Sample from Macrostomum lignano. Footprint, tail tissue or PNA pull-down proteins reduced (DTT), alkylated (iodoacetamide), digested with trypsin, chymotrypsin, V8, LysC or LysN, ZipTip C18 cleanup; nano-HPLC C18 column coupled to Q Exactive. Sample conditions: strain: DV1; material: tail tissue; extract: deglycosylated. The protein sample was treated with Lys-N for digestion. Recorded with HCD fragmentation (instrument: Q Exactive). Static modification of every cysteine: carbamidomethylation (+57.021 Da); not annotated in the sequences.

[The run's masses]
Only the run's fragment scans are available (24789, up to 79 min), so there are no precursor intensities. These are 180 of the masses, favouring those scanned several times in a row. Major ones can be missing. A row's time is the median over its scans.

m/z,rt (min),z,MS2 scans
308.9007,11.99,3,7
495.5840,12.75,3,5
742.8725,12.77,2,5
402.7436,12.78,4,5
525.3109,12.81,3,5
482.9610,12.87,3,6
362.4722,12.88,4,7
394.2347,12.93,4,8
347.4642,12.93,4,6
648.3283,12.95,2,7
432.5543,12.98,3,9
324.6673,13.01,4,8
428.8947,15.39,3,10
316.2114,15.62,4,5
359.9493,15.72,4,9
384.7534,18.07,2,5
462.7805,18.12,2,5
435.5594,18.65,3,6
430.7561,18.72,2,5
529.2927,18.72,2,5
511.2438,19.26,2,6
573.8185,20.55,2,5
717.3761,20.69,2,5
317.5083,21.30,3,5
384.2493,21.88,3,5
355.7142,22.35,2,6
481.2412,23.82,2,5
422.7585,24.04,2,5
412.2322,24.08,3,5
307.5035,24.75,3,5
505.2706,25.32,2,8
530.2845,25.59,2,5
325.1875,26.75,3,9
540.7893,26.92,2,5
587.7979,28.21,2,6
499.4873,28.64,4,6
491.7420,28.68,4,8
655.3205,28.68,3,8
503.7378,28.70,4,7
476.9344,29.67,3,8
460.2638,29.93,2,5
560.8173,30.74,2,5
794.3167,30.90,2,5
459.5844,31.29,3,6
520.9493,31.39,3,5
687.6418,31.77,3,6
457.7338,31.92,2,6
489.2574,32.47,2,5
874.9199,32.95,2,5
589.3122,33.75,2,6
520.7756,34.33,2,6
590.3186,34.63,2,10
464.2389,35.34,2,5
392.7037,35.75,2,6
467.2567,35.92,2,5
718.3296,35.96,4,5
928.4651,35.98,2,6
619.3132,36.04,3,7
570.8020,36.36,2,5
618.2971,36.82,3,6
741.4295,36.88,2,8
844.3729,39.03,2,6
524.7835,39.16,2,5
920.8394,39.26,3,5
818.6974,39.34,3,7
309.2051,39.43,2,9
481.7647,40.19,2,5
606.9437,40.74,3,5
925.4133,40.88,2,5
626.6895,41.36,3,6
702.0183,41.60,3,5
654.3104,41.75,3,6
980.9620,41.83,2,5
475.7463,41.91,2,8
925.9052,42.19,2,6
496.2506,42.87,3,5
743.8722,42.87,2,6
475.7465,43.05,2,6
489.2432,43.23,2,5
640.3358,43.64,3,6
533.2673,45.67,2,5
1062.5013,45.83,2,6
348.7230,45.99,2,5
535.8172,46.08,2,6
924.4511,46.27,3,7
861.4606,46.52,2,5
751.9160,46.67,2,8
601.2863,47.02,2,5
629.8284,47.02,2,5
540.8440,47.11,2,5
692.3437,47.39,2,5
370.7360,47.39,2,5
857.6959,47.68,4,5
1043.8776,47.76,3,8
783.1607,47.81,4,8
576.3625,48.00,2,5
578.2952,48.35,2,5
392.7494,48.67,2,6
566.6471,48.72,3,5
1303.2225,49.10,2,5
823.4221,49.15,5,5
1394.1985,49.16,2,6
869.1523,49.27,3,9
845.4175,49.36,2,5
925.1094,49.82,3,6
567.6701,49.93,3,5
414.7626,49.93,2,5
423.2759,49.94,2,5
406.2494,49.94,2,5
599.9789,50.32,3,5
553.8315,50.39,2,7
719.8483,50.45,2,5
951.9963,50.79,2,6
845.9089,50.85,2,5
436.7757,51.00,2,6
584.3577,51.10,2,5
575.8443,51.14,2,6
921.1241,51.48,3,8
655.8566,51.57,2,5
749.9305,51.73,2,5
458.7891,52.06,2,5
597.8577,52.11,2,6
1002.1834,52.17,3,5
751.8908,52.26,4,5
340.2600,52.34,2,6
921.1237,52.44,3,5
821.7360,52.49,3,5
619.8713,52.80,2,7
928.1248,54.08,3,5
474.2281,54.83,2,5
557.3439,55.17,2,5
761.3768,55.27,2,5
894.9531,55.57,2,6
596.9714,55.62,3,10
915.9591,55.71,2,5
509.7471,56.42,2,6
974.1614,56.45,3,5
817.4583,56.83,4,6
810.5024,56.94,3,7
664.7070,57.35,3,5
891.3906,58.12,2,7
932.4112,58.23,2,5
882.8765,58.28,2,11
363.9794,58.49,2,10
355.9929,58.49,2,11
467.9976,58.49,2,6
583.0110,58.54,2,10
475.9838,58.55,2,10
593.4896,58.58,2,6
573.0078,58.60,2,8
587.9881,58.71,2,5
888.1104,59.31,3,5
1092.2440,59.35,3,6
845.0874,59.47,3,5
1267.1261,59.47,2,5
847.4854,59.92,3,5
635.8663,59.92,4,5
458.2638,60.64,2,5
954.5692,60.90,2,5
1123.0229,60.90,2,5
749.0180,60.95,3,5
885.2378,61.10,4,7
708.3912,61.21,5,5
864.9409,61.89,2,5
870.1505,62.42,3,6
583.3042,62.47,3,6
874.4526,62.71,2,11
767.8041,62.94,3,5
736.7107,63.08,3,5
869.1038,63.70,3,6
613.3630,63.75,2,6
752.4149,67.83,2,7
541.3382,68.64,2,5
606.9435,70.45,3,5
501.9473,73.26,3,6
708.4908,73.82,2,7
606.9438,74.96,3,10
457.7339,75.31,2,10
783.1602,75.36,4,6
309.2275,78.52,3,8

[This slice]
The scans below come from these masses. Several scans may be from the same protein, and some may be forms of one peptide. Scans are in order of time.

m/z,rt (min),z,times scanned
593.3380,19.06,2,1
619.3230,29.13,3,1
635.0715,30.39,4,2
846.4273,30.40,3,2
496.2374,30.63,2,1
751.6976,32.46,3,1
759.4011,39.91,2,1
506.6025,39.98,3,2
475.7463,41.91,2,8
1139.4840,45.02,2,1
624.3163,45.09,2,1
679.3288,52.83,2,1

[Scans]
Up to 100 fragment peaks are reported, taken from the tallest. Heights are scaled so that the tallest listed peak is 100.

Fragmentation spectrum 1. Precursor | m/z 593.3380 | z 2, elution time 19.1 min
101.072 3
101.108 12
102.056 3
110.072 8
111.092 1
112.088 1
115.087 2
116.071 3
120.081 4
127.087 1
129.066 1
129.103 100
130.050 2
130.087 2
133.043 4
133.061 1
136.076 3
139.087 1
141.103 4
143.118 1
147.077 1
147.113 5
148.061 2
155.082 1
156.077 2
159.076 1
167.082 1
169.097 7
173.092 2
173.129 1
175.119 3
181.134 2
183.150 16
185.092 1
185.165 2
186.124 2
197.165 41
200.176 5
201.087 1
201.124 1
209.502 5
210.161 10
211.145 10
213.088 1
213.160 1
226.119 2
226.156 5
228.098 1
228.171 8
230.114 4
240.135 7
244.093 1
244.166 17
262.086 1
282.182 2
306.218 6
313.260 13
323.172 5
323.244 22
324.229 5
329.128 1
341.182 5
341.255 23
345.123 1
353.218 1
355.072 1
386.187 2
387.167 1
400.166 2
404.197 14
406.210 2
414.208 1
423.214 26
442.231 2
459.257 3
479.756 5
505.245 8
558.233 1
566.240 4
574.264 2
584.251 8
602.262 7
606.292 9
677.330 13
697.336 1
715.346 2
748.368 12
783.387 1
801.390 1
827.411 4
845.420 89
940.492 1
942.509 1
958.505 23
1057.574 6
Fragment ions: 129.103 (y1-H2O) | 845.420 (y8) | 423.214 (y8 2+) | 958.505 (y9) | 341.255 (b3) | 323.244 (b3-H2O) | 244.166 (y2) | 404.197 (y3) | 313.260 (a3) | 677.330 (y6) | 748.368 (y7) | 101.108 (a1) | 210.161 (b2-H2O) | 211.145 (b2-NH3) | 606.292 (y5) | 228.171 (b2) | 505.245 (y4) | 602.262 (int. PAATTC) | 169.097 (int. PA) | 240.135 (int. PAA) | 1057.574 (y10) | 479.756 (y9 2+) | 226.156 (y2-H2O) | 324.229 (b3-NH3) | 200.176 (a2) | 147.113 (y1) | 341.182 (int. PAAT) | 141.103 (int. PA-CO) | 827.411 (y8-H2O) | 133.043 (Imm-C(cam)) | 130.087 (y1-NH3) | 185.165 (int. VL-CO) | 442.231 (int. PAATT) | 282.182 (b6-NH3 2+) | 173.092 (int. AT) | 386.187 (y3-H2O) | 942.509 (b9) | 940.492 (y9-H2O) | 353.218 (int. LPAA) | 213.160 (int. VL) | 262.086 (int. TC) | 414.208 (y8-H2O 2+) | 155.082 (int. AT-H2O) | 387.167 (y3-NH3)
Top hit: KVLPAATTCPK (confidence 99%)

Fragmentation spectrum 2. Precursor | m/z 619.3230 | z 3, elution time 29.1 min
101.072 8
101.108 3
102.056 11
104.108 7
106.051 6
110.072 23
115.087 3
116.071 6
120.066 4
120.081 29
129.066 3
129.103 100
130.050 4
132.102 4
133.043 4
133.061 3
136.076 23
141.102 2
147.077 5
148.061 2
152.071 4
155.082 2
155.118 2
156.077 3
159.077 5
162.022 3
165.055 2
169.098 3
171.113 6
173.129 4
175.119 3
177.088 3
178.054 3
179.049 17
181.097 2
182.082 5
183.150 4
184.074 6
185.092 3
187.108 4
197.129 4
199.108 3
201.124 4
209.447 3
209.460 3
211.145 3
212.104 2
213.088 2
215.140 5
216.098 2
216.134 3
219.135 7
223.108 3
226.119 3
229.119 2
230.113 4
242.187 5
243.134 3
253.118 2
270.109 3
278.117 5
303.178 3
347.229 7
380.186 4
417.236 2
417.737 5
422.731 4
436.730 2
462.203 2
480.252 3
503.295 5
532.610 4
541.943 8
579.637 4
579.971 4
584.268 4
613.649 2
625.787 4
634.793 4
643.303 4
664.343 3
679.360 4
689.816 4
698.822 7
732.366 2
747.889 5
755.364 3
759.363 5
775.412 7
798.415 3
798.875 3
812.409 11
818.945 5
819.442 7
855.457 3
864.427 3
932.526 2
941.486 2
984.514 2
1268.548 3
Fragment ions: 110.072 (Imm-H) | 102.056 (y1-H2O) | 812.409 (b13 2+) | 747.889 (b12 2+) | 215.140 (y2-H2O) | 759.363 (b6) | 679.360 (b11 2+) | 120.066 (y1) | 380.186 (b6 2+) | 864.427 (y14 2+) | 101.108 (a1) | 984.514 (y8) | 613.649 (precursor-NH3 3+) | 436.730 (b7 2+)
Top hit: KERSEEIESLRHELT (confidence 99%)

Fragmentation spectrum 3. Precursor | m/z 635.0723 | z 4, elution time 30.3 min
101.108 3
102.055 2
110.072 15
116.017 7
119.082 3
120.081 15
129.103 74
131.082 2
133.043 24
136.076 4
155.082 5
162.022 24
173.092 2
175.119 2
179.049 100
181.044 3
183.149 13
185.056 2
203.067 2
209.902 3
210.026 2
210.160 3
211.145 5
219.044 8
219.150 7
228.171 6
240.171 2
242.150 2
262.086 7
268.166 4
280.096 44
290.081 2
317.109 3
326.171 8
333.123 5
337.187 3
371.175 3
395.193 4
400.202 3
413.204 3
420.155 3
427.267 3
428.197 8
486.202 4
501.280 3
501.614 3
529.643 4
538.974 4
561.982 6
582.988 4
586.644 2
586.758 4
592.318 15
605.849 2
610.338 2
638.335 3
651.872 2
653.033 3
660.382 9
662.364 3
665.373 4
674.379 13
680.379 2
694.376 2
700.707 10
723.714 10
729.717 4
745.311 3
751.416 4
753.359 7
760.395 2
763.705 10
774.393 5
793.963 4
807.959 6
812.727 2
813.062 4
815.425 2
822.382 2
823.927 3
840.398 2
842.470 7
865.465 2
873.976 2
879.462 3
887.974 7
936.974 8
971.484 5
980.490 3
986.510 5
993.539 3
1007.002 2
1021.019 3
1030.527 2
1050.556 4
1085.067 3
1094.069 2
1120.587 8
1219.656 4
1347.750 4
Fragment ions: 179.049 (y1) | 280.096 (y2) | 133.043 (Imm-C(cam)) | 110.072 (Imm-H) | 592.318 (b18 3+) | 674.379 (b14 2+) | 700.707 (b21 3+) | 326.171 (int. PLD) | 1120.587 (b23-H2O 2+) | 428.197 (int. PGIC) | 262.086 (y2-H2O) | 887.974 (b18 2+) | 807.959 (b17 2+) | 228.171 (b2) | 333.123 (y3-H2O) | 211.145 (b2-NH3) | 155.082 (int. PG) | 1347.750 (b14) | 729.717 (b22 3+) | 751.416 (b16 2+) | 486.202 (int. CPLD) | 268.166 (b3-NH3) | 538.974 (b17 3+) | 1050.556 (b21 2+) | 665.373 (b14-H2O 2+) | 638.335 (int. PGICPL) | 662.364 (b20 3+) | 501.614 (b16 3+ isotope) | 1085.067 (b22-H2O 2+) | 501.280 (b16 3+) | 420.155 (y4-H2O) | 101.108 (a1) | 413.204 (int. PLDS) | 879.462 (b18-NH3 2+) | 210.160 (b2-H2O) | 427.267 (b5) | 371.175 (int. ICP) | 173.092 (int. AT) | 203.067 (int. DS) | 605.849 (b13 2+) | 185.056 (int. DS-H2O) | 1094.069 (b22 2+)
Top hit: KVGAAPARTTGLSHPGICPLDSATC (confidence 99%)

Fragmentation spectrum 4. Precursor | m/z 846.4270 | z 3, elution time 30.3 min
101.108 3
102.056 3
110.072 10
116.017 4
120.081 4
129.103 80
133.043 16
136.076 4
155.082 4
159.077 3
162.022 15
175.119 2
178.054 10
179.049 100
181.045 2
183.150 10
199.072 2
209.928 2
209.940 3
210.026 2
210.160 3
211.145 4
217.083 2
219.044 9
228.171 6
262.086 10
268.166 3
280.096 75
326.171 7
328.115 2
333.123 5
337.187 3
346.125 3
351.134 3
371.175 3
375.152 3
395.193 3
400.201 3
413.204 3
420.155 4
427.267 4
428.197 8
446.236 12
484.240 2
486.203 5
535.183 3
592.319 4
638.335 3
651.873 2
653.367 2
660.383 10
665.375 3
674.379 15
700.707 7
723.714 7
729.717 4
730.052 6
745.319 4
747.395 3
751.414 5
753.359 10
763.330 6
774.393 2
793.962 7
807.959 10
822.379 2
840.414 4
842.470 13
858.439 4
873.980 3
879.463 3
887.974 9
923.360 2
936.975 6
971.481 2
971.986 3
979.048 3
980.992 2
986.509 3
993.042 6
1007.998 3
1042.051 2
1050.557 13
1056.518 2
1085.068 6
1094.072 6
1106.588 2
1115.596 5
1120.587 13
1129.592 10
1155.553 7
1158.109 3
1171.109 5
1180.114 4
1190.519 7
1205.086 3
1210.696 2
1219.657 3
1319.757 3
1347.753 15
Same neutral mass as scan 3, in a different charge state and at about the same time. Recurring here: that scan's b14 2+, b16 2+, b17 2+, b18 2+, b21 2+, b22 2+, y1 and y2.
Fragment ions: 179.049 (y1) | 280.096 (y2) | 133.043 (Imm-C(cam)) | 1347.753 (b14) | 674.379 (b14 2+) | 1050.557 (b21 2+) | 1120.587 (b23-H2O 2+) | 110.072 (Imm-H) | 262.086 (y2-H2O) | 807.959 (b17 2+) | 1129.592 (b23 2+) | 887.974 (b18 2+) | 428.197 (int. PGIC) | 1190.519 (y11) | 326.171 (int. PLD) | 1155.553 (y23 2+) | 1094.072 (b22 2+) | 1085.068 (b22-H2O 2+) | 763.330 (y7) | 993.042 (b20 2+) | 228.171 (b2) | 333.123 (y3-H2O) | 751.414 (b16 2+) | 486.203 (int. CPLD) | 1171.109 (b24-H2O 2+) | 211.145 (b2-NH3) | 155.082 (int. PG) | 1180.114 (b24 2+) | 420.155 (y4-H2O) | 427.267 (b5) | 745.319 (y7-H2O) | 351.134 (y3) | 638.335 (int. PGICPL) | 665.375 (b14-H2O 2+) | 371.175 (int. ICP) | 413.204 (int. PLDS) | 159.077 (int. TG) | 268.166 (b3-NH3) | 1319.757 (a14) | 101.108 (a1) | 879.463 (b18-NH3 2+) | 1205.086 (y24 2+) | 375.152 (int. DSAT) | 210.160 (b2-H2O) | 535.183 (y5-H2O) | 484.240 (int. PLDSA) | 1210.696 (b13) | 1042.051 (b21-NH3 2+) | 923.360 (y8)
Top hit: KVGAAPARTTGLSHPGICPLDSATC (confidence 99%)

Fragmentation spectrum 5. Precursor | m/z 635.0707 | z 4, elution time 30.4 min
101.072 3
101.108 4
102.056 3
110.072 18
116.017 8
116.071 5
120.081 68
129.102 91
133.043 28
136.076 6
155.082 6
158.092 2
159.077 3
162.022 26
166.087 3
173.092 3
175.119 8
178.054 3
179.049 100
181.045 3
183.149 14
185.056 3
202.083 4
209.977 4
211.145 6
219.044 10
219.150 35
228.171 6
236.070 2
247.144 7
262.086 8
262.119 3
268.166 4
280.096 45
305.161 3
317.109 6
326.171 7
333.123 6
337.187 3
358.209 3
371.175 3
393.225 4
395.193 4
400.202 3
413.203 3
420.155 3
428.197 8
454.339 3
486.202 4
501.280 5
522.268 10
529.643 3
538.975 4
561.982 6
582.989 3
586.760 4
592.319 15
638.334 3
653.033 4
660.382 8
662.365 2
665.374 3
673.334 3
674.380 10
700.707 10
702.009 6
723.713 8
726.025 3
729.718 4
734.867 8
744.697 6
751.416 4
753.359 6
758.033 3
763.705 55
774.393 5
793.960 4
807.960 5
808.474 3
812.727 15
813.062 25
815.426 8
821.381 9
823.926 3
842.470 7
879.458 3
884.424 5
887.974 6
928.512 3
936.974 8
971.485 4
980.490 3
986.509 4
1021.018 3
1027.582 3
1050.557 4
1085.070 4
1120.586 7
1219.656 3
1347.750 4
Same neutral mass as scan 4, at another charge and at about the same time. The peaks in common include that scan's b14, b14 2+, b16 2+, b17 2+, b18 2+, b21 2+, y1 and y2.
Fragment ions: 179.049 (y1) | 280.096 (y2) | 133.043 (Imm-C(cam)) | 110.072 (Imm-H) | 592.319 (b18 3+) | 674.380 (b14 2+) | 700.707 (b21 3+) | 428.197 (int. PGIC) | 262.086 (y2-H2O) | 326.171 (int. PLD) | 1120.586 (b23-H2O 2+) | 887.974 (b18 2+) | 333.123 (y3-H2O) | 228.171 (b2) | 211.145 (b2-NH3) | 807.960 (b17 2+) | 501.280 (b16 3+) | 538.975 (b17 3+) | 486.202 (int. CPLD) | 1085.070 (b22-H2O 2+) | 1347.750 (b14) | 268.166 (b3-NH3) | 751.416 (b16 2+) | 1050.557 (b21 2+) | 729.718 (b22 3+) | 101.108 (a1) | 665.374 (b14-H2O 2+) | 420.155 (y4-H2O) | 638.334 (int. PGICPL) | 371.175 (int. ICP) | 879.458 (b18-NH3 2+) | 413.203 (int. PLDS) | 662.365 (b20 3+)
Top hit: KVGAAPARTTGLSHPGICPLDSATC (confidence 90%)

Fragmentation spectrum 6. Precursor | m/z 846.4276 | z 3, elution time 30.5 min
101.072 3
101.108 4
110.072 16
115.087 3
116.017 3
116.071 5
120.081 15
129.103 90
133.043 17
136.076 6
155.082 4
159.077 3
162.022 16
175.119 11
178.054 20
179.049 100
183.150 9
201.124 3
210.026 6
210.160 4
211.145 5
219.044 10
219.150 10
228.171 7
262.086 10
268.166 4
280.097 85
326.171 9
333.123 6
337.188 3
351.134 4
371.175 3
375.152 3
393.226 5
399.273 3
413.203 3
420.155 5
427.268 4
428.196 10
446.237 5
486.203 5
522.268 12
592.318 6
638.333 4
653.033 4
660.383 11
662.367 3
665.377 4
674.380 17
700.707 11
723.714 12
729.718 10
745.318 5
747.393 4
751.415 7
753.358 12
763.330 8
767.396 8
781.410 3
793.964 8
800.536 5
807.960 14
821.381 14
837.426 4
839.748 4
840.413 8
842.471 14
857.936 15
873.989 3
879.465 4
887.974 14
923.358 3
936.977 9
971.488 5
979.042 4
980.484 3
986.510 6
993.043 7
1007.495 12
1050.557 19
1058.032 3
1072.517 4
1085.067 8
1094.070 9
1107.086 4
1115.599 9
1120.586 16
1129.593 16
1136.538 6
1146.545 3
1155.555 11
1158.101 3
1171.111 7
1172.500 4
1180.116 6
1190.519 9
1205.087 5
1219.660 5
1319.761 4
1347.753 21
The same neutral mass as scan 3, at another charge and at about the same time. Shared peaks include scan 3's b14 2+, b16 2+, b17 2+, b18 2+, b21 2+, b22 2+, y1 and y2.
Fragment ions: 179.049 (y1) | 280.097 (y2) | 1347.753 (b14) | 1050.557 (b21 2+) | 674.380 (b14 2+) | 133.043 (Imm-C(cam)) | 1120.586 (b23-H2O 2+) | 1129.593 (b23 2+) | 110.072 (Imm-H) | 807.960 (b17 2+) | 887.974 (b18 2+) | 1155.555 (y23 2+) | 262.086 (y2-H2O) | 428.196 (int. PGIC) | 326.171 (int. PLD) | 1190.519 (y11) | 1094.070 (b22 2+) | 763.330 (y7) | 1085.067 (b22-H2O 2+) | 228.171 (b2) | 1171.111 (b24-H2O 2+) | 993.043 (b20 2+) | 751.415 (b16 2+) | 333.123 (y3-H2O) | 1180.116 (b24 2+) | 486.203 (int. CPLD) | 1205.087 (y24 2+) | 420.155 (y4-H2O) | 745.318 (y7-H2O) | 211.145 (b2-NH3) | 427.268 (b5) | 665.377 (b14-H2O 2+) | 1319.761 (a14) | 879.465 (b18-NH3 2+) | 268.166 (b3-NH3) | 638.333 (int. PGICPL) | 101.108 (a1) | 1172.500 (y11-H2O) | 155.082 (int. PG) | 351.134 (y3) | 210.160 (b2-H2O) | 413.203 (int. PLDS) | 159.077 (int. TG) | 1146.545 (y23-H2O 2+) | 923.358 (y8) | 371.175 (int. ICP) | 375.152 (int. DSAT) | 399.273 (a5) | 201.124 (int. LS)
Top hit: KVGAAPARTTGLSHPGICPLDSATC (confidence 99%)

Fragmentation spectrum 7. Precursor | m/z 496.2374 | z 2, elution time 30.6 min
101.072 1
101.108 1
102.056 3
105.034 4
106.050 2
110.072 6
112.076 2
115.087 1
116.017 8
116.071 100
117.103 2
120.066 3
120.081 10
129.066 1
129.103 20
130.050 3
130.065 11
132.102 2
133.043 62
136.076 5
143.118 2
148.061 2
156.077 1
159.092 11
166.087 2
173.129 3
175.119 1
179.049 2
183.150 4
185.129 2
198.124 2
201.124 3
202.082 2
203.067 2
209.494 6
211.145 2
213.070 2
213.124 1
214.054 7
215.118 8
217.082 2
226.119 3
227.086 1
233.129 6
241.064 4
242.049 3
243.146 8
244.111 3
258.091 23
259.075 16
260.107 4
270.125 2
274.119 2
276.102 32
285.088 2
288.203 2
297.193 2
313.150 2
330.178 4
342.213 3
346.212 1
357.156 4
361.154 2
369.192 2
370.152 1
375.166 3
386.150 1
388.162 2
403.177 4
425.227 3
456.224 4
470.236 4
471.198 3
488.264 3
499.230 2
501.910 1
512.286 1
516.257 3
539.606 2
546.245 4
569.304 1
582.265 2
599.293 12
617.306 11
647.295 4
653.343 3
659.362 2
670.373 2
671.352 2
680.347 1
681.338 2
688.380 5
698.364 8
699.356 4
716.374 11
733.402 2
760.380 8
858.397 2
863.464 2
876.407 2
Fragment ions: 116.071 (y1) | 133.043 (Imm-C(cam)) | 276.102 (y2) | 258.091 (y2-H2O) | 599.293 (b5-H2O) | 159.092 (Imm-W) | 716.374 (b6) | 617.306 (b5) | 243.146 (b2) | 698.364 (b6-H2O) | 688.380 (a6) | 330.178 (b3) | 516.257 (b4) | 226.119 (b2-NH3) | 375.166 (y3) | 488.264 (a4) | 388.162 (int. NSW) | 361.154 (int. TVC) | 499.230 (b4-NH3) | 313.150 (b3-NH3) | 876.407 (b7) | 858.397 (b7-H2O) | 370.152 (int. NSW-H2O) | 101.108 (a1)
Top hit: KNSWTVCP (confidence 99%)

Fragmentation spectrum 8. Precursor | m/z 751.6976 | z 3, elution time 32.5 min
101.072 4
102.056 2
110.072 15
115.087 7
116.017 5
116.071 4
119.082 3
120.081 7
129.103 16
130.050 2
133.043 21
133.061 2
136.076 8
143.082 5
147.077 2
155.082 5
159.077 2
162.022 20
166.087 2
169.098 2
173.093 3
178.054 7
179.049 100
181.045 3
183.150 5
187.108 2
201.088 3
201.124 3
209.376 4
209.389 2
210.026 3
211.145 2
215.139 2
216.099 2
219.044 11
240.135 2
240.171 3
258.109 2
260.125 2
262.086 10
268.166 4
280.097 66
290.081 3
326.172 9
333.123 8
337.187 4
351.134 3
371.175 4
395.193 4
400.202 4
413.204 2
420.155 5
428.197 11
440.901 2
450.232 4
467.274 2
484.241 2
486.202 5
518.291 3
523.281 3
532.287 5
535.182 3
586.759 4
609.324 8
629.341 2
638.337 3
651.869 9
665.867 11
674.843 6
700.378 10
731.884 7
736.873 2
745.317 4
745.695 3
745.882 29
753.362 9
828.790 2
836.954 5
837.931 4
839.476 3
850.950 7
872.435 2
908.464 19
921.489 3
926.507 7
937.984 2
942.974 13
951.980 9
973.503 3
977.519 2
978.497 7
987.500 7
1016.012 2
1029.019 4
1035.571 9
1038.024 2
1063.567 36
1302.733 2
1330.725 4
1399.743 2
Against scan 5, this peptide measures about 284.18 Da lighter. Recurring here: scan 5's y1 and y2. Moved by the same mass, divided by the ion's charge: scan 5's b14 to 1063.567 (b11 here), b14 2+ to 532.287 (b11 2+ here), b16 2+ to 609.324 (b13 2+ here), b17 2+ to 665.867 (b14 2+ here), b18 2+ to 745.882 (b15 2+ here).
Fragment ions: 179.049 (y1) | 280.097 (y2) | 1063.567 (b11) | 745.882 (b15 2+) | 133.043 (Imm-C(cam)) | 908.464 (b18 2+) | 110.072 (Imm-H) | 942.974 (b19-H2O 2+) | 428.197 (int. PGIC) | 665.867 (b14 2+) | 262.086 (y2-H2O) | 1035.571 (a11) | 326.172 (int. PLD) | 951.980 (b19 2+) | 609.324 (b13 2+) | 333.123 (y3-H2O) | 987.500 (b20 2+) | 978.497 (b20-H2O 2+) | 850.950 (b17 2+) | 926.507 (b10) | 115.087 (a2) | 155.082 (int. PG) | 183.150 (int. PL-CO) | 420.155 (y4-H2O) | 486.202 (int. CPLD) | 532.287 (b11 2+) | 143.082 (b2) | 745.317 (y7-H2O) | 1330.725 (b14) | 268.166 (int. PGI) | 371.175 (int. ICP) | 1029.019 (b21-H2O 2+) | 745.695 (precursor-H2O 3+) | 839.476 (b9) | 638.337 (int. PGICPL) | 535.182 (y5-H2O) | 201.124 (int. LS) | 173.093 (int. AT) | 523.281 (b11-H2O 2+) | 351.134 (y3) | 211.145 (int. PL) | 159.077 (int. TG) | 1302.733 (a14) | 413.204 (int. PLDS) | 1038.024 (b21 2+) | 169.098 (int. AP) | 260.125 (int. TTG) | 484.241 (int. PLDSA) | 467.274 (b5) | 736.873 (b15-H2O 2+) | 240.135 (b3)
Top hit: AAPARTTGLSHPGICPLDSATC (confidence 99%)

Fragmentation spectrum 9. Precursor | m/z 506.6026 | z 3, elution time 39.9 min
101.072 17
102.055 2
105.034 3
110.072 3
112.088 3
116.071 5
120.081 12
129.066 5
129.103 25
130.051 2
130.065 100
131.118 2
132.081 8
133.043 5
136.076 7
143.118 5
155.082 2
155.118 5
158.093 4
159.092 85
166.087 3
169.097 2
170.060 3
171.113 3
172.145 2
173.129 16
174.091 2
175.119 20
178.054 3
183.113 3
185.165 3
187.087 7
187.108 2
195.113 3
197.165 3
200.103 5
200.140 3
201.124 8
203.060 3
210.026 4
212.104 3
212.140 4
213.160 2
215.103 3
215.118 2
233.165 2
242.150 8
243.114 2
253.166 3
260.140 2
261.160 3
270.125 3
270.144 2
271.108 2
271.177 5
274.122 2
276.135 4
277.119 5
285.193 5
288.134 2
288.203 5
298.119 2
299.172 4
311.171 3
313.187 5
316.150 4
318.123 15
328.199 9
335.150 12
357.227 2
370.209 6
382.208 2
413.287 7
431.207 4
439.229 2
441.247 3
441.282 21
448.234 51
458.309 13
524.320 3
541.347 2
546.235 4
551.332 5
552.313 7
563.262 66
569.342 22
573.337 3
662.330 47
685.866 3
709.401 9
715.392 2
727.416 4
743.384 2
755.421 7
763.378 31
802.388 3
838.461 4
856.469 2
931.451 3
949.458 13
Fragment ions: 159.092 (Imm-W) | 563.262 (y4) | 448.234 (y3) | 662.330 (y5) | 763.378 (y6) | 569.342 (b6) | 441.282 (b5) | 175.119 (y1) | 101.072 (Imm-Q) | 173.129 (int. TV-CO) | 318.123 (y2-NH3) | 949.458 (y7) | 335.150 (y2) | 328.199 (b4) | 242.150 (int. LQ) | 201.124 (int. TV) | 552.313 (b6-NH3) | 413.287 (a5) | 755.421 (b7) | 370.209 (int. AGLQ) | 551.332 (b6-H2O) | 133.043 (Imm-C(cam)) | 313.187 (int. AAGL) | 271.177 (b3) | 143.118 (int. GL-CO) | 200.103 (int. AAG) | 129.066 (int. AG) | 158.093 (y1-NH3) | 546.235 (y4-NH3) | 838.461 (b8-H2O) | 299.172 (int. GLQ) | 212.140 (b5-H2O 2+) | 431.207 (y3-NH3) | 316.150 (int. TVD) | 171.113 (int. GL) | 183.113 (b2-NH3) | 200.140 (b2) | 270.125 (int. WT-H2O) | 215.103 (int. VD) | 311.171 (b4-NH3) | 253.166 (b3-H2O) | 931.451 (y7-H2O) | 112.088 (Imm-R-NH3) | 274.122 (int. LC) | 856.469 (b8) | 187.108 (int. VD-CO) | 541.347 (a6) | 260.140 (int. WT-CO) | 288.134 (int. WT) | 172.145 (a2)
Top hit: KAAGLQWTVDLCR (confidence 99%)

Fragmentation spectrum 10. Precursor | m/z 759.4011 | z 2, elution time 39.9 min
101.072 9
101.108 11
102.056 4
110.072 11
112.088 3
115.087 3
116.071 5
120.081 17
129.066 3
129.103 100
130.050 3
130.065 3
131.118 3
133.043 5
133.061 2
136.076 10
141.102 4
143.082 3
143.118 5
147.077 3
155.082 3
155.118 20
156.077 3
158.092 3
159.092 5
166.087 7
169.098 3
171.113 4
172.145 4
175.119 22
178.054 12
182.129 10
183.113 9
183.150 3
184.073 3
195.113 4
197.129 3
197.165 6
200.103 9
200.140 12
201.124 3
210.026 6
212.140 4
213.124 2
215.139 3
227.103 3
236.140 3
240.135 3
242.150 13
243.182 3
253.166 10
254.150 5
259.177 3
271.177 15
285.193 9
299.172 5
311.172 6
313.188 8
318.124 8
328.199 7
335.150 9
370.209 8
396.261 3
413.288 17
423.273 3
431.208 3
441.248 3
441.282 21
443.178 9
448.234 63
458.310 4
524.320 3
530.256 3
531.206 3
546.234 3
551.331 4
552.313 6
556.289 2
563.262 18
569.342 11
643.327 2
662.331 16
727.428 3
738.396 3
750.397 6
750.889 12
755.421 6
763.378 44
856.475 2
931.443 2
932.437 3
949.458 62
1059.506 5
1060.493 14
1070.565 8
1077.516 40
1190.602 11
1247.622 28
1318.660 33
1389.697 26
The same neutral mass as scan 9, at another charge and at about the same time. The peaks in common include scan 9's b8, y1, y2, y3, y4, y5, y6 and y7.
Fragment ions: 448.234 (y3) | 949.458 (y7) | 763.378 (y6) | 1077.516 (y8) | 1318.660 (y11) | 1247.622 (y10) | 1389.697 (y12) | 175.119 (y1) | 441.282 (b5) | 563.262 (y4) | 413.288 (a5) | 662.331 (y5) | 271.177 (b3) | 1060.493 (y8-NH3) | 242.150 (int. LQ) | 750.889 (precursor-NH3 2+) | 200.140 (b2) | 101.108 (a1) | 569.342 (b6) | 1190.602 (y9) | 253.166 (b3-H2O) | 182.129 (b2-H2O) | 101.072 (Imm-Q) | 200.103 (int. AAG) | 183.113 (b2-NH3) | 335.150 (y2) | 370.209 (int. AGLQ) | 313.188 (int. AAGL) | 1070.565 (b10) | 318.124 (y2-NH3) | 328.199 (b4) | 755.421 (b7) | 311.172 (b4-NH3) | 552.313 (b6-NH3) | 750.397 (precursor-H2O 2+) | 299.172 (int. GLQ) | 133.043 (Imm-C(cam)) | 254.150 (b3-NH3) | 1059.506 (y8-H2O) | 159.092 (Imm-W) | 143.118 (int. GL-CO) | 171.113 (int. GL) | 551.331 (b6-H2O) | 172.145 (a2) | 530.256 (y8-H2O 2+) | 201.124 (int. TV) | 431.208 (y3-NH3) | 546.234 (y4-NH3) | 112.088 (Imm-R-NH3) | 738.396 (b7-NH3) | 158.092 (y1-NH3) | 115.087 (int. AA-CO) | 932.437 (y7-NH3) | 243.182 (a3) | 423.273 (b5-H2O) | 727.428 (a7) | 143.082 (int. AA) | 129.066 (int. AG) | 856.475 (b8) | 931.443 (y7-H2O)
Top hit: KAAGLQWTVDLCR (confidence 99%)

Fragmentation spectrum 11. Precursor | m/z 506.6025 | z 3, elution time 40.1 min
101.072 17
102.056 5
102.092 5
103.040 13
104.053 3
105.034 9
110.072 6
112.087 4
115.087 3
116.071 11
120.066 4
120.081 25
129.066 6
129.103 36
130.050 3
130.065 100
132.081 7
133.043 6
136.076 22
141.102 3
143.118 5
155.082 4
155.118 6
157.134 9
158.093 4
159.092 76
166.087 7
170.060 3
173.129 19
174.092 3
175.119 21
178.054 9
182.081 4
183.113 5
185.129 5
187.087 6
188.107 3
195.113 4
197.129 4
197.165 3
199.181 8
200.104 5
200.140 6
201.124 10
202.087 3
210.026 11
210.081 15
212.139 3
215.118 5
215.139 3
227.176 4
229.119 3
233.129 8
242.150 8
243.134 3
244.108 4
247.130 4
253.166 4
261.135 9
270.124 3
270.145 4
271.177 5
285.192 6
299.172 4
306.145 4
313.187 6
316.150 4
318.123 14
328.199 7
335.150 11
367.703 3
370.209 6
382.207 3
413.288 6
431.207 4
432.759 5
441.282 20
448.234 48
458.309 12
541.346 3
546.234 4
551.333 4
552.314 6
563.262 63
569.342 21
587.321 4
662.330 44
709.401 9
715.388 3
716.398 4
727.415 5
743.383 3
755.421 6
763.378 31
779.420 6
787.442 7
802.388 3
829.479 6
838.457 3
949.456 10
Same precursor as scan 9 and at about the same time. Shared peaks include that scan's b7, y1, y2, y3, y4, y5, y6 and y7.
Fragment ions: 159.092 (Imm-W) | 563.262 (y4) | 448.234 (y3) | 662.330 (y5) | 763.378 (y6) | 569.342 (b6) | 175.119 (y1) | 441.282 (b5) | 173.129 (int. TV-CO) | 101.072 (Imm-Q) | 318.123 (y2-NH3) | 335.150 (y2) | 949.456 (y7) | 201.124 (int. TV) | 242.150 (int. LQ) | 328.199 (b4) | 129.066 (int. AG) | 552.314 (b6-NH3) | 370.209 (int. AGLQ) | 313.187 (int. AAGL) | 413.288 (a5) | 200.140 (b2) | 133.043 (Imm-C(cam)) | 755.421 (b7) | 271.177 (b3) | 183.113 (b2-NH3) | 200.104 (int. AAG) | 551.333 (b6-H2O) | 546.234 (y4-NH3) | 158.093 (y1-NH3) | 112.087 (Imm-R-NH3) | 431.207 (y3-NH3) | 253.166 (b3-H2O) | 299.172 (int. GLQ) | 316.150 (int. TVD) | 541.346 (a6) | 212.139 (b5-H2O 2+) | 229.119 (int. DL) | 838.457 (b8-H2O)
Top hit: KAAGLQWTVDLCR (confidence 99%)

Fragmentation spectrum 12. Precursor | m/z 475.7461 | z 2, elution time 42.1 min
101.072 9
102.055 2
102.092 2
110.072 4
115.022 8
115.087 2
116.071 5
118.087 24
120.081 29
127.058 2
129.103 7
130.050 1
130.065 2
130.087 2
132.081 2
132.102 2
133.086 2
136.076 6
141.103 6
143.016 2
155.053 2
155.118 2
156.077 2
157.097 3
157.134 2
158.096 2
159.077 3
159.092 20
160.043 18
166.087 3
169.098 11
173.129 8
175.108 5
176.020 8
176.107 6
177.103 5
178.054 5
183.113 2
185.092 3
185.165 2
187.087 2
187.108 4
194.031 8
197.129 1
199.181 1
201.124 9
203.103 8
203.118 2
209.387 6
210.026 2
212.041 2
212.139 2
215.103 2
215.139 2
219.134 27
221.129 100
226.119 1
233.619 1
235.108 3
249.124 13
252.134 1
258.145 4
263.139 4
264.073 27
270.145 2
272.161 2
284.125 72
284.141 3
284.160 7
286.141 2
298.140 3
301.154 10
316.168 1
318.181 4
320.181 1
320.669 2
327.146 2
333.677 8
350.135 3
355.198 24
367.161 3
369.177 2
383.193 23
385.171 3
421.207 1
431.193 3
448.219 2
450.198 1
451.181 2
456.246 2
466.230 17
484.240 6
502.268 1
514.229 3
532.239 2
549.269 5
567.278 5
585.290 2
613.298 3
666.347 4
Fragment ions: none
Top hit: unknown

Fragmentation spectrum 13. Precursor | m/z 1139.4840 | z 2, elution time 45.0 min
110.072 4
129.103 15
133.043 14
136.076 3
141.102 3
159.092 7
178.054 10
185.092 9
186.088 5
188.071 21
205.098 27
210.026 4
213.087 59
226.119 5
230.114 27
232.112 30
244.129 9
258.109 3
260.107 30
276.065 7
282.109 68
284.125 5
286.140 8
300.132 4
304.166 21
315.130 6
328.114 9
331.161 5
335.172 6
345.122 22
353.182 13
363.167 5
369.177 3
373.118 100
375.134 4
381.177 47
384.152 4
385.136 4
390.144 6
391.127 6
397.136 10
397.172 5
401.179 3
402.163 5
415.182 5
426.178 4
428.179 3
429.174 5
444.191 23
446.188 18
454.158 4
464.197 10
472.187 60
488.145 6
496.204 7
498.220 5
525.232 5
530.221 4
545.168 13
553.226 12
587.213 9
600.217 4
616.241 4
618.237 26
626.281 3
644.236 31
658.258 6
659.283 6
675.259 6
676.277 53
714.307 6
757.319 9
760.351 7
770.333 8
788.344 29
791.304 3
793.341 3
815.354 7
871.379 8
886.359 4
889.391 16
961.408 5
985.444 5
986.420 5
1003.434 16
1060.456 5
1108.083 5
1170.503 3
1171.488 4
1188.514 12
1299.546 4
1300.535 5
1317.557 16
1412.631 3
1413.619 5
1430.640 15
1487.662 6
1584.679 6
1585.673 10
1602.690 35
Fragment ions: 373.118 (int. PDC) | 472.187 (int. PDCV) | 676.277 (y5) | 1602.690 (b16) | 788.344 (b8) | 205.098 (y1) | 618.237 (b6) | 304.166 (y2) | 446.188 (b4) | 1317.557 (b13) | 889.391 (b9) | 1003.434 (b10) | 1430.640 (b14) | 133.043 (Imm-C(cam)) | 1188.514 (b12) | 464.197 (y3) | 1585.673 (b16-NH3) | 244.129 (b2) | 328.114 (int. DPD) | 770.333 (b8-H2O) | 871.379 (b9-H2O) | 286.140 (int. DGL) | 159.092 (Imm-W) | 760.351 (a8) | 488.145 (int. DPDC) | 1584.679 (b16-H2O) | 659.283 (b13 2+) | 675.259 (b7) | 315.130 (int. GQE) | 1487.662 (b15) | 1413.619 (b14-NH3) | 1300.535 (b13-NH3) | 226.119 (b2-H2O) | 961.408 (y8) | 1060.456 (b11) | 429.174 (int. NGQE) | 331.161 (b3) | 415.182 (int. ELGD) | 385.136 (int. GDPD) | 1171.488 (b12-NH3) | 375.134 (int. DCV) | 1299.546 (b13-H2O) | 300.132 (int. NGQ) | 1412.631 (b14-H2O) | 791.304 (y6) | 1170.503 (b12-H2O) | 401.179 (int. TNGQ) | 793.341 (b16-NH3 2+) | 428.179 (b4-H2O)
Top hit: KDSDGDGLTNGQELGDPDCVW (confidence 75%) / KDSDGDGITNGQELGDPDCVW (confidence 25%)
Mass alone cannot separate the I and L versions.

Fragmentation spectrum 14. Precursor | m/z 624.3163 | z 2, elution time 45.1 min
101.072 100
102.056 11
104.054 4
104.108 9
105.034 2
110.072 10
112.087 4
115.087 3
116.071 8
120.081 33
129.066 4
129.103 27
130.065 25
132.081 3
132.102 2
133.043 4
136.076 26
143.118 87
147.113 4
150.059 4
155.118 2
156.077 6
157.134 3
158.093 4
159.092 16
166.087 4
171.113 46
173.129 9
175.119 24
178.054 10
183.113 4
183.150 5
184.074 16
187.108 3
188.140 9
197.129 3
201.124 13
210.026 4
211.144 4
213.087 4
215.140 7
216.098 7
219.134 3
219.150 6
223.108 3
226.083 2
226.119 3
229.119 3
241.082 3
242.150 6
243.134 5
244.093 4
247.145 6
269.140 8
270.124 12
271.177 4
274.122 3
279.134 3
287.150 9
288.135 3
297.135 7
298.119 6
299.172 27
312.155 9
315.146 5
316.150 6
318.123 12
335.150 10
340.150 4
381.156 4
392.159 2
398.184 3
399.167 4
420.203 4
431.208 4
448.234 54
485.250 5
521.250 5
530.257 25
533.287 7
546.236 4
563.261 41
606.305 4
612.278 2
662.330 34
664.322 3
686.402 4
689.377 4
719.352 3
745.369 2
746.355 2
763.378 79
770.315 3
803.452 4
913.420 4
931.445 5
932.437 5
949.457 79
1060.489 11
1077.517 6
Relative to scan 11, the neutral mass is about 270.17 Da lighter. Shared peaks include scan 11's y1, y2, y3, y4, y5, y6 and y7. Shifted by that mass: scan 11's b5 to 171.113 (b2 here), b6 to 299.172 (b3 here), b7 to 485.250 (b4 here).
Fragment ions: 101.072 (Imm-Q) | 143.118 (a2) | 949.457 (y7) | 763.378 (y6) | 448.234 (y3) | 171.113 (b2) | 563.261 (y4) | 662.330 (y5) | 299.172 (b3) | 530.257 (y8-H2O 2+) | 175.119 (y1) | 159.092 (Imm-W) | 201.124 (int. TV) | 318.123 (y2-NH3) | 270.124 (int. WT-H2O) | 1060.489 (y8-NH3) | 335.150 (y2) | 173.129 (int. TV-CO) | 287.150 (int. QW-CO) | 316.150 (int. TVD) | 1077.517 (y8) | 242.150 (int. LQ) | 932.437 (y7-NH3) | 931.445 (y7-H2O) | 315.146 (int. QW) | 485.250 (b4) | 133.043 (Imm-C(cam)) | 158.093 (y1-NH3) | 271.177 (a3) | 431.208 (y3-NH3) | 112.087 (Imm-R-NH3) | 183.113 (int. TV-H2O) | 546.236 (y4-NH3) | 288.135 (int. WT) | 229.119 (int. DL) | 274.122 (int. LC) | 746.355 (y6-NH3) | 745.369 (y6-H2O)
Top hit: GLQWTVDLCR (confidence 99%)

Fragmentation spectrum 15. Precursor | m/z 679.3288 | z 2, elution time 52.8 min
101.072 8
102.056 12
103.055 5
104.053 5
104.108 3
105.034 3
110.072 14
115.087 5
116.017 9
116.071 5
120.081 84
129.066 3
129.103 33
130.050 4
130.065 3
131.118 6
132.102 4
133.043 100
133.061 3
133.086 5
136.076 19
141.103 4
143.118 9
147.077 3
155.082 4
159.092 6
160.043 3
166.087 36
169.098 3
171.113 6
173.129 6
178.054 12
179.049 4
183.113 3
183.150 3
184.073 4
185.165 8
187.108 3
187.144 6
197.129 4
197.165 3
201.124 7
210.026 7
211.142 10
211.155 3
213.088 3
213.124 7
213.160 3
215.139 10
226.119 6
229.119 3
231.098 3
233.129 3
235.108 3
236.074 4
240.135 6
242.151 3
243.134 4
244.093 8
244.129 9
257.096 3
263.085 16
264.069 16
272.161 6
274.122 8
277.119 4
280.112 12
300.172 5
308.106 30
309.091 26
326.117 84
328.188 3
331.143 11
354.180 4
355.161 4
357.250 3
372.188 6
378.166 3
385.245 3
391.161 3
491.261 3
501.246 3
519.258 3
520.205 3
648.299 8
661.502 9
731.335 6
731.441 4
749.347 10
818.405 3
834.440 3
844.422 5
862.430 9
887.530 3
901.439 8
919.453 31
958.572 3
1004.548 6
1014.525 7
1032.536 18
Fragment ions: 133.043 (Imm-C(cam)) | 120.081 (Imm-F) | 326.117 (y2) | 166.087 (y1) | 919.453 (b8) | 308.106 (y2-H2O) | 1032.536 (b9) | 102.056 (Imm-E) | 331.143 (int. GLC) | 749.347 (b6) | 244.129 (b2) | 862.430 (b7) | 648.299 (b5) | 101.072 (Imm-Q) | 901.439 (b8-H2O) | 1014.525 (b9-H2O) | 731.335 (b6-H2O) | 226.119 (b2-H2O) | 372.188 (b3) | 1004.548 (a9) | 272.161 (int. TLG) | 844.422 (b7-H2O) | 354.180 (b3-H2O) | 355.161 (b3-NH3) | 391.161 (int. DQF) | 834.440 (a7) | 519.258 (b4) | 520.205 (int. DQFE) | 378.166 (int. FET) | 385.245 (int. TLGL) | 501.246 (b4-H2O) | 491.261 (a4)
Top hit: KDQFETLGLCF (confidence 99%)

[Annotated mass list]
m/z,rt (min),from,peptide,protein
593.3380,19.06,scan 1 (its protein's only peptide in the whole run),KVLPAATTCPK,Fumarylacetoacetase (A0A267GRP9) (rests on one peptide)
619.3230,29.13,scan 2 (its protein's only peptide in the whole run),KERSEEIESLRHELT,Uncharacterized protein (A0A267H479) (rests on one peptide)
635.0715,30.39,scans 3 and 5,KVGAAPARTTGLSHPGICPLDSATC,DOMON domain-containing protein (A0A267FPV2)
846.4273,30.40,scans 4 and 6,KVGAAPARTTGLSHPGICPLDSATC,DOMON domain-containing protein (A0A267FPV2)
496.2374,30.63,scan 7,KNSWTVCP,DOMON domain-containing protein (A0A267FPV2)
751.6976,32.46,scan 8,AAPARTTGLSHPGICPLDSATC,DOMON domain-containing protein (A0A267FPV2)
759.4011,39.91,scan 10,KAAGLQWTVDLCR,DOMON domain-containing protein (A0A267FPV2)
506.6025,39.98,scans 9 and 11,KAAGLQWTVDLCR,DOMON domain-containing protein (A0A267FPV2)
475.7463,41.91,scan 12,unassigned,-
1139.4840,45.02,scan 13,KDSDGDGLTNGQELGDPDCVW (I or L uncertain),DOMON domain-containing protein (A0A267FPV2)
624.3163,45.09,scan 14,GLQWTVDLCR,DOMON domain-containing protein (A0A267FPV2)
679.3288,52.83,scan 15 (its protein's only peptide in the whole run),KDQFETLGLCF,Methionine adenosyltransferase 2 subunit beta (A0A1I8FXB9) (rests on one peptide)

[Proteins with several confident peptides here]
- Scans 3, 4, 5, 6, 7, 8, 9, 10, 11, 13 and 14: 6 peptides of DOMON domain-containing protein (BOX15_Mlig017064g4, A0A267FPV2). These scans cover residues 67-133 of its 641 residues.